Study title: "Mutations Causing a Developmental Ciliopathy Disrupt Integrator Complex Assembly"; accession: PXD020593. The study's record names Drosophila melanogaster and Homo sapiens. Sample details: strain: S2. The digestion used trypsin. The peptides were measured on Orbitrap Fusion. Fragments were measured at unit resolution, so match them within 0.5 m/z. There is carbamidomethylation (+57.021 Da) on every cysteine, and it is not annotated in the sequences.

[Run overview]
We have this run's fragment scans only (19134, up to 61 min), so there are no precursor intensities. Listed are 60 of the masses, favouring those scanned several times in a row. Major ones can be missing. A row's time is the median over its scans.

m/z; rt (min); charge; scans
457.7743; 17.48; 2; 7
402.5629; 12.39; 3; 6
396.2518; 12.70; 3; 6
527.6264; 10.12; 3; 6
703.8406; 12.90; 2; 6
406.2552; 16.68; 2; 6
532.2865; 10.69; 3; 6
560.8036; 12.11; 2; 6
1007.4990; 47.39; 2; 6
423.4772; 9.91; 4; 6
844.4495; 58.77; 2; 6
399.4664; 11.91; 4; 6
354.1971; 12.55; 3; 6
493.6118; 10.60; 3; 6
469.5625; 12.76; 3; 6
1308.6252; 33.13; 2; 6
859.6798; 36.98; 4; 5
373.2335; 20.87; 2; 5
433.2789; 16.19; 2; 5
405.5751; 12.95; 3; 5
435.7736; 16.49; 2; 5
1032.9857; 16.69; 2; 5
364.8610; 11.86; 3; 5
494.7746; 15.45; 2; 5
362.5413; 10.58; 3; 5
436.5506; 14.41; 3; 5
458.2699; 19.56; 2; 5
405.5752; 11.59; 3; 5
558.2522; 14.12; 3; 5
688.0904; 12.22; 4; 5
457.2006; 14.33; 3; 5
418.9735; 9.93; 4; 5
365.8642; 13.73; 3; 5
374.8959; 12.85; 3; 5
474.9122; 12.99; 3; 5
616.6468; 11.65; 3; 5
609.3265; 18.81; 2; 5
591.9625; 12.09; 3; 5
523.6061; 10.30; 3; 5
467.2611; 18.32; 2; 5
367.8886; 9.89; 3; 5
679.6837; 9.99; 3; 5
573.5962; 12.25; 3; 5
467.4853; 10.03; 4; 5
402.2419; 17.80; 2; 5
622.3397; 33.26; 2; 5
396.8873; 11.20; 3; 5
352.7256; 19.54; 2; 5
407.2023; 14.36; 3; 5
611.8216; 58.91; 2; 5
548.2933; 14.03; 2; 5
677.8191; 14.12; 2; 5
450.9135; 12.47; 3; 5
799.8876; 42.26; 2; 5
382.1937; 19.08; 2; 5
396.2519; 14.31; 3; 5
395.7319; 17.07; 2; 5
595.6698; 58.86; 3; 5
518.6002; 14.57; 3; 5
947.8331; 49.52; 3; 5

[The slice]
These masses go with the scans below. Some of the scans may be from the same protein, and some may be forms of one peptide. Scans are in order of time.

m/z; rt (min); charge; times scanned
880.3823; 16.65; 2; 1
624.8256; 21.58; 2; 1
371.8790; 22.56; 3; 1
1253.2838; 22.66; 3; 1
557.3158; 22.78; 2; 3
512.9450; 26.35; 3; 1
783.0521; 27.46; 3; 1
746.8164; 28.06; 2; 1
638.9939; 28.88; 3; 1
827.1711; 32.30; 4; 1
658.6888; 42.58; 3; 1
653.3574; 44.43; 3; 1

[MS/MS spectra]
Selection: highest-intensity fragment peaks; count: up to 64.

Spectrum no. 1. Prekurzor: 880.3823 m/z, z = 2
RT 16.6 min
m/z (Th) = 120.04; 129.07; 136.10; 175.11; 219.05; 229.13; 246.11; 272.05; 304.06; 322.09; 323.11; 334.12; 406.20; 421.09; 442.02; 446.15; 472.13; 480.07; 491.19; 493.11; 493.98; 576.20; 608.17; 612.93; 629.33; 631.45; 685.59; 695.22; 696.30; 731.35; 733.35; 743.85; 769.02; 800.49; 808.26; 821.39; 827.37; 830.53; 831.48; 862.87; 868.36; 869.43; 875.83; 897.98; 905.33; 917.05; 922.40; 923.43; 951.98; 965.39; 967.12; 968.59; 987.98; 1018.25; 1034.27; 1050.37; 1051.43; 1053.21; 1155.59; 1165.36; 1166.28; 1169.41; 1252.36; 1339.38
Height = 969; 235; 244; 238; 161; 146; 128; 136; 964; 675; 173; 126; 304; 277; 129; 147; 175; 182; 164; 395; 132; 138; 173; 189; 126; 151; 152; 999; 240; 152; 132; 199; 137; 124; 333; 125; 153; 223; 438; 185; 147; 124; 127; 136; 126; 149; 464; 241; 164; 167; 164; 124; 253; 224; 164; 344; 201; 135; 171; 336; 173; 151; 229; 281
Sequence: SSFVSSDQNLSDSCAR
Posterior probability: 99%
Other possibilities: nothing close
Interpreted peaks: 246.11 (y2 +AR) | 406.20 (y3 +C) | 493.11 (y4 +S) | 608.17 (y5 +D) | 695.22 (y6 +S) | 808.26 (y7 +L) | 922.40 (y8 +N) | 1050.37 (y9 +Q) | 1165.36 (y10 +D) | 1252.36 (y11 +S) | 1339.38 (y12 +S) | 322.09 (b3 +SSF) | 421.09 (b4 +V) | 229.13 (y2-NH3) | 905.33 (y8-NH3) | 304.06 (b3-H2O) | 480.07 (a5) | 175.11 (y1 or b2) | 120.04 (immonium F) | 493.98 (y4 M+1) | 696.30 (y6 M+1) | 923.43 (y8 M+1) | 1051.43 (y9 M+1) | 1166.28 (y10 M+1)

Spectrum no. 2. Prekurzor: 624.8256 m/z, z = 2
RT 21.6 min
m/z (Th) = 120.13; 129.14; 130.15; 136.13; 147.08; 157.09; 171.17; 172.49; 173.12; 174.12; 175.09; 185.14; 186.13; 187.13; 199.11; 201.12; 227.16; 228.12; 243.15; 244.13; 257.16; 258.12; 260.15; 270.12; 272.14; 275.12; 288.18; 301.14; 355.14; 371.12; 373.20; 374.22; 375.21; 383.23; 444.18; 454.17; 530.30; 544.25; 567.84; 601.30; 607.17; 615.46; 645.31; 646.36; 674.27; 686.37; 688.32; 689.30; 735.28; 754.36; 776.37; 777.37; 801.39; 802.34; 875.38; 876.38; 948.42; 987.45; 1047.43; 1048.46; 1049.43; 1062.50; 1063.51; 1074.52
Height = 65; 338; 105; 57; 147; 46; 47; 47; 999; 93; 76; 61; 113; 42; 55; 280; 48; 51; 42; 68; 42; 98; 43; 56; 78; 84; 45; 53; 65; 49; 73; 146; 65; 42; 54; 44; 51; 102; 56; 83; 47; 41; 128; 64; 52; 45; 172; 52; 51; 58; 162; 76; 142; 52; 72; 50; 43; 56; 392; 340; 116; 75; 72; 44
Sequence: SSSGELSALELR
Posterior probability: 90%
Other possibilities: nothing close
Interpreted peaks: 288.18 (y2 +LR) | 530.30 (y4 +LE) | 601.30 (y5 +A) | 688.32 (y6 +S) | 801.39 (y7 +L) | 987.45 (y9 +GE) | 270.12 (y2-H2O) | 244.13 (b3-H2O) | 301.14 (b4-H2O) | 147.08 (a2) | 689.30 (y6 M+1) | 802.34 (y7 M+1)

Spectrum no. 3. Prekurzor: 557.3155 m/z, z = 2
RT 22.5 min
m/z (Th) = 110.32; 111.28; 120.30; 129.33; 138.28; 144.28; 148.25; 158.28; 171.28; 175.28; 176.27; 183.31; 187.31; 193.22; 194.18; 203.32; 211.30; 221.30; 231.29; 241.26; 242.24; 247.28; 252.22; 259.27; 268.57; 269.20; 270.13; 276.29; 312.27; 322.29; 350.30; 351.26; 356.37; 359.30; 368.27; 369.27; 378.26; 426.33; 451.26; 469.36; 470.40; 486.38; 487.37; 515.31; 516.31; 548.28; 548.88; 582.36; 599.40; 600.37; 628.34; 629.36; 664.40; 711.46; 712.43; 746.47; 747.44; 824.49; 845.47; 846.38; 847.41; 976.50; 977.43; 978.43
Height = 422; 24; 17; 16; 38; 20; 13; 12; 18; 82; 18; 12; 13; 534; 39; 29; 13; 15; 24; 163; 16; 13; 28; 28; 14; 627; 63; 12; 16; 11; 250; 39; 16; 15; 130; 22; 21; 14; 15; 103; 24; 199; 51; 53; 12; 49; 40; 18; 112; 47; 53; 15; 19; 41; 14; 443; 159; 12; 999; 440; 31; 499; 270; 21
Sequence: HMVFLPLTR
Posterior probability: 99%
Other possibilities: nothing close
Interpreted peaks: 175.28 (y1 +R) | 486.38 (y4 +PLT) | 599.40 (y5 +L) | 746.47 (y6 +F) | 845.47 (y7 +V) | 976.50 (y8 +M) | 269.20 (b2 +HM) | 368.27 (b3 +V) | 515.31 (b4 +F) | 628.34 (b5 +L) | 259.27 (y2-NH3) | 469.36 (y4-NH3) | 350.30 (b3-H2O) | 241.26 (a2) | 548.28 (p-H2O(2+)) | 351.26 (b3-H2O M+1) | 369.27 (b3 M+1) | 470.40 (y4-NH3 M+1) | 516.31 (b4 M+1) | 629.36 (b5 M+1) | 747.44 (y6 M+1) | 846.38 (y7 M+1) | 977.43 (y8 M+1)

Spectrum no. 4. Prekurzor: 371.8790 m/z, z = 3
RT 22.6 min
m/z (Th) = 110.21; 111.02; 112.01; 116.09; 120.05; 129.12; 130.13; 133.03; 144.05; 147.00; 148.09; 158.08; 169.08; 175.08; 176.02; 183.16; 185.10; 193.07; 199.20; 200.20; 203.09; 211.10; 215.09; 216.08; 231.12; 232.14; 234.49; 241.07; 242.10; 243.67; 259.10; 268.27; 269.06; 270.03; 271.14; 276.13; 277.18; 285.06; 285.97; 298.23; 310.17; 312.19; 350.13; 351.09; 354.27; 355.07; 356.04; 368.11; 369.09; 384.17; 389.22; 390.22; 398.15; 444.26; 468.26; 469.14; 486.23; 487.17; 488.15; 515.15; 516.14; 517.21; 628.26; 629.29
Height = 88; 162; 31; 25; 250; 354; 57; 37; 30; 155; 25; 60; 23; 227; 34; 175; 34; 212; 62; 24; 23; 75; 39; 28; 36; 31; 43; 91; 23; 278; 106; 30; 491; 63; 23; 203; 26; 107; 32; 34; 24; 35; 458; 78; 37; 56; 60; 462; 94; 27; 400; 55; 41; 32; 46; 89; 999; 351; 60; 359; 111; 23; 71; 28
The same neutral mass as scan 3, at another charge and at about the same time. The peaks in common include scan 3's b2, b3, b4, b5, y1 and y4.
Sequence: HMVFLPLTR
Posterior probability: 99%
Other possibilities: nothing close
Interpreted peaks: 175.08 (y1 +R) | 276.13 (y2 +T) | 389.22 (y3 +L) | 486.23 (y4 +P) | 243.67 (y4(2+)) | 269.06 (b2 +HM) | 368.11 (b3 +V) | 515.15 (b4 +F) | 628.26 (b5 +L) | 158.08 (y1-NH3) | 259.10 (y2-NH3) | 350.13 (b3-H2O) | 241.07 (a2) | 120.05 (immonium F) | 351.09 (b3-H2O M+1) | 369.09 (b3 M+1) | 390.22 (y3 M+1) | 487.17 (y4 M+1) | 516.14 (b4 M+1) | 629.29 (b5 M+1)

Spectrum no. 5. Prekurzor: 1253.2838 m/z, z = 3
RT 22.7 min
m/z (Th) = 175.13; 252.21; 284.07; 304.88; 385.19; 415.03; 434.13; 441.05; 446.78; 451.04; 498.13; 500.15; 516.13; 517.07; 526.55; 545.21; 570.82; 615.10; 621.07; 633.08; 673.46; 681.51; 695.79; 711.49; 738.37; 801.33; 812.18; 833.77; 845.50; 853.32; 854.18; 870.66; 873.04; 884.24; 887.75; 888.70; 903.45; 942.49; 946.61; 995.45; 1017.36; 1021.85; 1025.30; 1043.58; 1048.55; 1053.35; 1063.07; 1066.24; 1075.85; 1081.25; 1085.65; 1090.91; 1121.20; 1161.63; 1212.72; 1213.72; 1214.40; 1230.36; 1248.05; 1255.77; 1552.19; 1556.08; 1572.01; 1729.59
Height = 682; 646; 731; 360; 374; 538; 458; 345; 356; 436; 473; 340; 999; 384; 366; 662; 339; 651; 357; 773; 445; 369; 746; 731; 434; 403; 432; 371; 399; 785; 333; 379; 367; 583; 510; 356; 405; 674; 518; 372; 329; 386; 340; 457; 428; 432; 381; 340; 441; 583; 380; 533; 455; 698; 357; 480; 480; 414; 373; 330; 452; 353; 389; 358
Sequence: TPADMVQQLTQQQQQQQQQVHQQQVQQQELR
Posterior probability: 90%
Other possibilities: nothing close
Interpreted peaks: 175.13 (y1 +R) | 545.21 (y4 +QEL) | 673.46 (y5 +Q) | 801.33 (y6 +Q) | 711.49 (y11(2+)) | 1017.36 (y16(2+)) | 1081.25 (y17(2+) +Q) | 385.19 (b4) | 516.13 (b5 +M) | 615.10 (b6 +V) | 1085.65 (b10) | 517.07 (b5 M+1)

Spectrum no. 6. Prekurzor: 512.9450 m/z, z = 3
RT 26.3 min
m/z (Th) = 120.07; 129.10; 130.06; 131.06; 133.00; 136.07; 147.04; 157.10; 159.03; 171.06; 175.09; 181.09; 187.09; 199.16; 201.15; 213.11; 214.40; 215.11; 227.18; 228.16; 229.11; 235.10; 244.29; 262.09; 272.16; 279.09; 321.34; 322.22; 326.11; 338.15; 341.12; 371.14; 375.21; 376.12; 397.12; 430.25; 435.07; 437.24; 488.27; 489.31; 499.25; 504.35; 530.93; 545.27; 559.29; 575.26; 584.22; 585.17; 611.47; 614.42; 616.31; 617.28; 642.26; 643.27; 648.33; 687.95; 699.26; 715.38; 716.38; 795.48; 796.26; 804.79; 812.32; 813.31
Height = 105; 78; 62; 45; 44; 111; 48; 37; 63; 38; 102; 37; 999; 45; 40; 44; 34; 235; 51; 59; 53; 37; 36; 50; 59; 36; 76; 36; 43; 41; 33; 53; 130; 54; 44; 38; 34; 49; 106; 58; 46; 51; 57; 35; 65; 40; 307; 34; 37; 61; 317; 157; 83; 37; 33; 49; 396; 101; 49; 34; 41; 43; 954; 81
Sequence: SALVQYCVGAIISR
Posterior probability: 99%
Other possibilities: nothing close
Interpreted peaks: 175.09 (y1 +R) | 262.09 (y2 +S) | 375.21 (y3 +I) | 488.27 (y4 +I) | 559.29 (y5 +A) | 616.31 (y6 +G) | 715.38 (y7 +V) | 584.22 (y10(2+) +QYC) | 159.03 (b2 +SA) | 272.16 (b3 +L) | 371.14 (b4 +V) | 499.25 (b5 +Q) | 157.10 (y1-H2O) | 136.07 (immonium Y) | 617.28 (y6 M+1)

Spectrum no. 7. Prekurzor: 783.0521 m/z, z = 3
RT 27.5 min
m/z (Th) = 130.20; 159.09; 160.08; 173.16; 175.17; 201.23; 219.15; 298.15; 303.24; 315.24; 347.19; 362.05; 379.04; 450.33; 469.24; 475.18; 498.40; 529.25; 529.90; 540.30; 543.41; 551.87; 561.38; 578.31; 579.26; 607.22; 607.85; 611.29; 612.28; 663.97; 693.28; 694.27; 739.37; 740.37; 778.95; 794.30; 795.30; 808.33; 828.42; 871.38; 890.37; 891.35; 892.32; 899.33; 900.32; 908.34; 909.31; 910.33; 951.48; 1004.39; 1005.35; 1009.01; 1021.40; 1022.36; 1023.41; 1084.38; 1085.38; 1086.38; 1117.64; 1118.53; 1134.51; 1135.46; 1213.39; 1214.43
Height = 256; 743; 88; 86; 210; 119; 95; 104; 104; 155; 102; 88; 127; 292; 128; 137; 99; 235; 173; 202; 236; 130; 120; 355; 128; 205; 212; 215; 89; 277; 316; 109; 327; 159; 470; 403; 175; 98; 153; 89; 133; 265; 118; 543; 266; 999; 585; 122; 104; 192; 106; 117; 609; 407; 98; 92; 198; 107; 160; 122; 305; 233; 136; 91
Sequence: AFLHAAQCWQLLNTDQFQR
Posterior probability: 99%
Other possibilities: nothing close
Interpreted peaks: 175.17 (y1 +R) | 303.24 (y2 +Q) | 578.31 (y4 +QF) | 693.28 (y5 +D) | 347.19 (y5(2+)) | 794.30 (y6 +T) | 908.34 (y7 +N) | 1021.40 (y8 +L) | 1134.51 (y9 +L) | 219.15 (b2 +AF) | 469.24 (b4 +LH) | 540.30 (b5 +A) | 611.29 (b6 +A) | 739.37 (b7 +Q) | 899.33 (b8 +C) | 1085.38 (b9 +W) | 543.41 (b9(2+)) | 1213.39 (b10 +Q) | 607.22 (b10(2+)) | 663.97 (b11(2+) +L) | 890.37 (y7-H2O) | 891.35 (y7-NH3) | 871.38 (a8) | 450.33 (b8(2+) or y3) | 159.09 (immonium W) | 579.26 (y4 M+1) | 612.28 (b6 M+1) | 694.27 (y5 M+1) | 740.37 (b7 M+1) | 795.30 (y6 M+1) | 892.32 (y7-NH3 M+1) | 900.32 (b8 M+1) | 909.31 (y7 M+1) | 1022.36 (y8 M+1) | 1086.38 (b9 M+1) | 1135.46 (y9 M+1) | 1214.43 (b10 M+1)

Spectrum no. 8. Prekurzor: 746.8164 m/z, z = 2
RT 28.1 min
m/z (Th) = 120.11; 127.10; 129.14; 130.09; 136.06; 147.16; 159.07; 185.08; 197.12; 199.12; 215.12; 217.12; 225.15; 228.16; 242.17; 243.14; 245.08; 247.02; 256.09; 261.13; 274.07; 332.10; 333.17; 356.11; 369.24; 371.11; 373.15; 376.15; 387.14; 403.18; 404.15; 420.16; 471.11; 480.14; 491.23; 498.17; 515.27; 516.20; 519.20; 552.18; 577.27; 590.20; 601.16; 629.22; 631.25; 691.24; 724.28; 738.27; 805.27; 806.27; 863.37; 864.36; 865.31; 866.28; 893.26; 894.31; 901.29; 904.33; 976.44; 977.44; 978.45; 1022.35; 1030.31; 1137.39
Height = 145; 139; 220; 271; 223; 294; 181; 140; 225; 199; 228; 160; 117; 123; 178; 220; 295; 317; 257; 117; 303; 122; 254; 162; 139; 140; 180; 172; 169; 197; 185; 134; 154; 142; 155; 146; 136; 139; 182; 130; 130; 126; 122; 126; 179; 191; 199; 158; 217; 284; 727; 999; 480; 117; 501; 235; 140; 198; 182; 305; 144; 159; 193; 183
Sequence: (-17.03)-QIMDESDTADAWK
Posterior probability: 99%
Other possibilities: nothing close
Interpreted peaks: 147.16 (y1 +K) | 333.17 (y2 +W) | 519.20 (y4 +DA) | 590.20 (y5 +A) | 691.24 (y6 +T) | 806.27 (y7 +D) | 893.26 (y8 +S) | 1022.35 (y9 +E) | 1137.39 (y10 +D) | 225.15 (b2 +(-17.03)-QI) | 356.11 (b3 +M) | 471.11 (b4 +D) | 129.14 (y1-H2O) | 130.09 (y1-NH3) | 387.14 (y3-NH3) | 197.12 (a2) | 159.07 (immonium W) | 894.31 (y8 M+1)

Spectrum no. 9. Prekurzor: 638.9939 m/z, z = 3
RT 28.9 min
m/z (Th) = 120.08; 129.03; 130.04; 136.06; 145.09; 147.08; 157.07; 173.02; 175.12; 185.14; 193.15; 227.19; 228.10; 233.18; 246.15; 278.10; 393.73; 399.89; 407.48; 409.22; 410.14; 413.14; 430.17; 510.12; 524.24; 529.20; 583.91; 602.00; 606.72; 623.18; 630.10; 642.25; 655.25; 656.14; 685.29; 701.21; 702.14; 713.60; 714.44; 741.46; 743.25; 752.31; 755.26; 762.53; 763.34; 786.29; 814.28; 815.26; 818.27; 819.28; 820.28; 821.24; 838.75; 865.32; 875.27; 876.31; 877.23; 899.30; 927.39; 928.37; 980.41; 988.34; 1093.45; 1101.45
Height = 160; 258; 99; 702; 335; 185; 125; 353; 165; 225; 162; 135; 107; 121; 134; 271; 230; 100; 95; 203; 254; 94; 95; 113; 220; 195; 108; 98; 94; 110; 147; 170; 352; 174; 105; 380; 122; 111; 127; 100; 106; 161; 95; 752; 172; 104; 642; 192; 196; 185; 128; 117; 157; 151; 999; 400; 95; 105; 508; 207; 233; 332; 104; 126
Sequence: TAVYHEILLGYMDYVK
Posterior probability: 99%
Other possibilities: nothing close
Interpreted peaks: 147.08 (y1 +K) | 246.15 (y2 +V) | 409.22 (y3 +Y) | 524.24 (y4 +D) | 655.25 (y5 +M) | 818.27 (y6 +Y) | 875.27 (y7 +G) | 988.34 (y8 +L) | 1101.45 (y9 +L) | 173.02 (b2 +TA) | 701.21 (b6) | 814.28 (b7 +I) | 927.39 (b8 +L) | 129.03 (y1-H2O) | 145.09 (a2) | 786.29 (a7) | 136.06 (immonium Y) | 656.14 (y5 M+1) | 702.14 (b6 M+1) | 815.26 (b7 M+1) | 876.31 (y7 M+1) | 928.37 (b8 M+1)

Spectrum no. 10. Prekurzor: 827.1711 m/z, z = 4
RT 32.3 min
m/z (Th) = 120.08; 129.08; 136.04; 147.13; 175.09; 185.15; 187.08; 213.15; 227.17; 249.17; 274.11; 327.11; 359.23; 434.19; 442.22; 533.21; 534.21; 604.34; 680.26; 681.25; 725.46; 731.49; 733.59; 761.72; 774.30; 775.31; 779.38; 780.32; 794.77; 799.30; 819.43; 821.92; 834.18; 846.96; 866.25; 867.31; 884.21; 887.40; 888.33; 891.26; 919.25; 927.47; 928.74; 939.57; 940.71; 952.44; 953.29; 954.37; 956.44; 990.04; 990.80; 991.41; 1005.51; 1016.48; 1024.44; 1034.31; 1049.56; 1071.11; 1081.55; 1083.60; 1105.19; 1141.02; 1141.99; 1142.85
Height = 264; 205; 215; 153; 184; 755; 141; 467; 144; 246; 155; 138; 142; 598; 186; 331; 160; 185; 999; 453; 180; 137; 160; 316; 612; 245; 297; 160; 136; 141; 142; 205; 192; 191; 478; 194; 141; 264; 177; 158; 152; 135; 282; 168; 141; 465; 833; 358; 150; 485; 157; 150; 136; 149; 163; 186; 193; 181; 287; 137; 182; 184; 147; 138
Sequence: LVNDPIDIAHIHQLLADEGCGASSVFVGTTR
Posterior probability: 99%
Other possibilities: nothing close
Interpreted peaks: 175.09 (y1 +R) | 434.19 (y4 +GTT) | 533.21 (y5 +V) | 680.26 (y6 +F) | 779.38 (y7 +V) | 866.25 (y8 +S) | 953.29 (y9 +S) | 1024.44 (y10 +A) | 1081.55 (y11 +G) | 213.15 (b2 +LV) | 327.11 (b3 +N) | 442.22 (b4 +D) | 846.96 (b15(2+)) | 761.72 (b21(3+)) | 359.23 (y3-H2O) | 185.15 (a2) | 120.08 (immonium F) | 681.25 (y6 M+1) | 780.32 (y7 M+1) | 867.31 (y8 M+1) | 954.37 (y9 M+1)

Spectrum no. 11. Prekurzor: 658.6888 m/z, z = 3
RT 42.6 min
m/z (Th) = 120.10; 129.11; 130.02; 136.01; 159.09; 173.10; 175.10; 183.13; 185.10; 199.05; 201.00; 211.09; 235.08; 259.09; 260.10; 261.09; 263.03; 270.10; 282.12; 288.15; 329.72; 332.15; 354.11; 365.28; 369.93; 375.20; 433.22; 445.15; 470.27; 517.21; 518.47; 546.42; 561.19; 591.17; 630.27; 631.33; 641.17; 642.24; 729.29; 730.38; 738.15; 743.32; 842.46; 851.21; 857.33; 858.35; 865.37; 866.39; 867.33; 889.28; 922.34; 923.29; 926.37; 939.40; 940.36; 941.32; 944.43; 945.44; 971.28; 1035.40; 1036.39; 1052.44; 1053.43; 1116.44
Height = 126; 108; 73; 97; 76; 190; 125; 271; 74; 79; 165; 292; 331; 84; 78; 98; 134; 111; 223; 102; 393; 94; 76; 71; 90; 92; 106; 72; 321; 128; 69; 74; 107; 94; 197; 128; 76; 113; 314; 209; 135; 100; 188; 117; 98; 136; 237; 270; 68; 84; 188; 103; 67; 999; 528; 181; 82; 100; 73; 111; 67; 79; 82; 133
Sequence: DFSQLM(+15.99)LALPLAPWISR
Posterior probability: 99%
Other possibilities: nothing close
Interpreted peaks: 175.10 (y1 +R) | 375.20 (y3 +IS) | 561.19 (y4 +W) | 329.72 (y5(2+) +P) | 729.29 (y6 +A) | 365.28 (y6(2+)) | 842.46 (y7 +L) | 939.40 (y8 +P) | 470.27 (y8(2+)) | 1052.44 (y9 +L) | 263.03 (b2 +DF) | 591.17 (b5 +SQL) | 738.15 (b6 +M(+15.99)) | 851.21 (b7 +L) | 922.34 (b8 +A) | 1035.40 (b9 +L) | 857.33 (b15(2+)) | 641.17 (y5-NH3) | 235.08 (a2) | 120.10 (immonium F) | 159.09 (immonium W) | 923.29 (b8 M+1) | 940.36 (y8 M+1) | 1036.39 (b9 M+1)

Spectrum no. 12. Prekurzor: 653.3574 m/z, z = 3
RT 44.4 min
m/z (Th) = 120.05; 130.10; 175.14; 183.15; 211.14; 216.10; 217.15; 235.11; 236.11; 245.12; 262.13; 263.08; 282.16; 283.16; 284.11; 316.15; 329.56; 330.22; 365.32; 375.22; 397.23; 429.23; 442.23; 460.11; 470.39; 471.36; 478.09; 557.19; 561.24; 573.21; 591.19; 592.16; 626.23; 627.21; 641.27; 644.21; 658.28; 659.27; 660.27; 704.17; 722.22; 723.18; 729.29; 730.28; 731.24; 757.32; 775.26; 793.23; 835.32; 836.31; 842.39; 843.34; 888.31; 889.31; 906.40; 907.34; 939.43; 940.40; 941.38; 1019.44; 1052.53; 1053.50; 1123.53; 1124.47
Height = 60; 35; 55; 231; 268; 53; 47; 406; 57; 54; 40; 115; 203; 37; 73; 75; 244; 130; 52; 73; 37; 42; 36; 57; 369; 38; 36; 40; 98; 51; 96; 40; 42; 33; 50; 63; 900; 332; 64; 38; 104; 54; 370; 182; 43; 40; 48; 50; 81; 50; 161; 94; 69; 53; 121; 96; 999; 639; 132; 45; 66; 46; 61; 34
Against scan 11, the neutral mass is about 15.99 Da lighter. Recurring here: scan 11's y4, y5(2+), y6, y6(2+), y7, y8, y8(2+) and y9. Shifted by that mass: that scan's b6 to 722.22, b7 to 835.32, b8 to 906.40, b9 to 1019.44.
Sequence: DFSQLMLALPLAPWISR
Posterior probability: 99%
Other possibilities: nothing close
Interpreted peaks: 175.14 (y1 +R) | 262.13 (y2 +S) | 375.22 (y3 +I) | 561.24 (y4 +W) | 658.28 (y5 +P) | 329.56 (y5(2+)) | 729.29 (y6 +A) | 365.32 (y6(2+)) | 842.39 (y7 +L) | 939.43 (y8 +P) | 470.39 (y8(2+)) | 1052.53 (y9 +L) | 1123.53 (y10 +A) | 263.08 (b2 +DF) | 478.09 (b4 +SQ) | 591.19 (b5 +L) | 722.22 (b6 +M) | 835.32 (b7 +L) | 906.40 (b8 +A) | 1019.44 (b9 +L) | 641.27 (y5-NH3) | 460.11 (b4-H2O) | 573.21 (b5-H2O) | 704.17 (b6-H2O) | 888.31 (b8-H2O) | 235.11 (a2) | 120.05 (immonium F) | 592.16 (b5 M+1) | 659.27 (y5 M+1) | 723.18 (b6 M+1) | 730.28 (y6 M+1) | 836.31 (b7 M+1) | 843.34 (y7 M+1) | 940.40 (y8 M+1) | 1053.50 (y9 M+1) | 1124.47 (y10 M+1)

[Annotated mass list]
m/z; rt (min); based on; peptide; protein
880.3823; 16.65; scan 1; SSFVSSDQNLSDSCAR; Mocs2B
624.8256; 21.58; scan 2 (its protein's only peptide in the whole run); SSSGELSALELR; bon (rests on one peptide)
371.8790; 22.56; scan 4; HMVFLPLTR; IntS10
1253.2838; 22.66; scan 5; TPADMVQQLTQQQQQQQQQVHQQQVQQQELR; nej
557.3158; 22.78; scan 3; HMVFLPLTR; IntS10
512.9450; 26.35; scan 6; SALVQYCVGAIISR; IntS10
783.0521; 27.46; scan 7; AFLHAAQCWQLLNTDQFQR; IntS10
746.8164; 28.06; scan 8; (-17.03)-QIMDESDTADAWK; IntS10
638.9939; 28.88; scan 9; TAVYHEILLGYMDYVK; nej
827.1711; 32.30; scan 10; LVNDPIDIAHIHQLLADEGCGASSVFVGTTR; Mocs2B
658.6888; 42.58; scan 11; DFSQLM(+15.99)LALPLAPWISR; IntS10
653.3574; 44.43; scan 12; DFSQLMLALPLAPWISR; IntS10

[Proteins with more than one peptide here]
- Scans 1 and 10: 2 peptides of Molybdopterin synthase catalytic subunit (Mocs2B, Q9VBX2). These scans cover residues 6-36 and 206-221 of its 367 residues.
- Scans 3, 4, 6, 7, 8, 11 and 12: 5 peptides of Integrator complex subunit 10 (IntS10, Q9VZM7). These scans cover residues 206-218, 335-370 and 447-469 of its 631 residues.
- Scans 5 and 9: 2 peptides of histone acetyltransferase (nej, M9MS40). These scans cover residues 700-730 and 2074-2089 of its 3282 residues.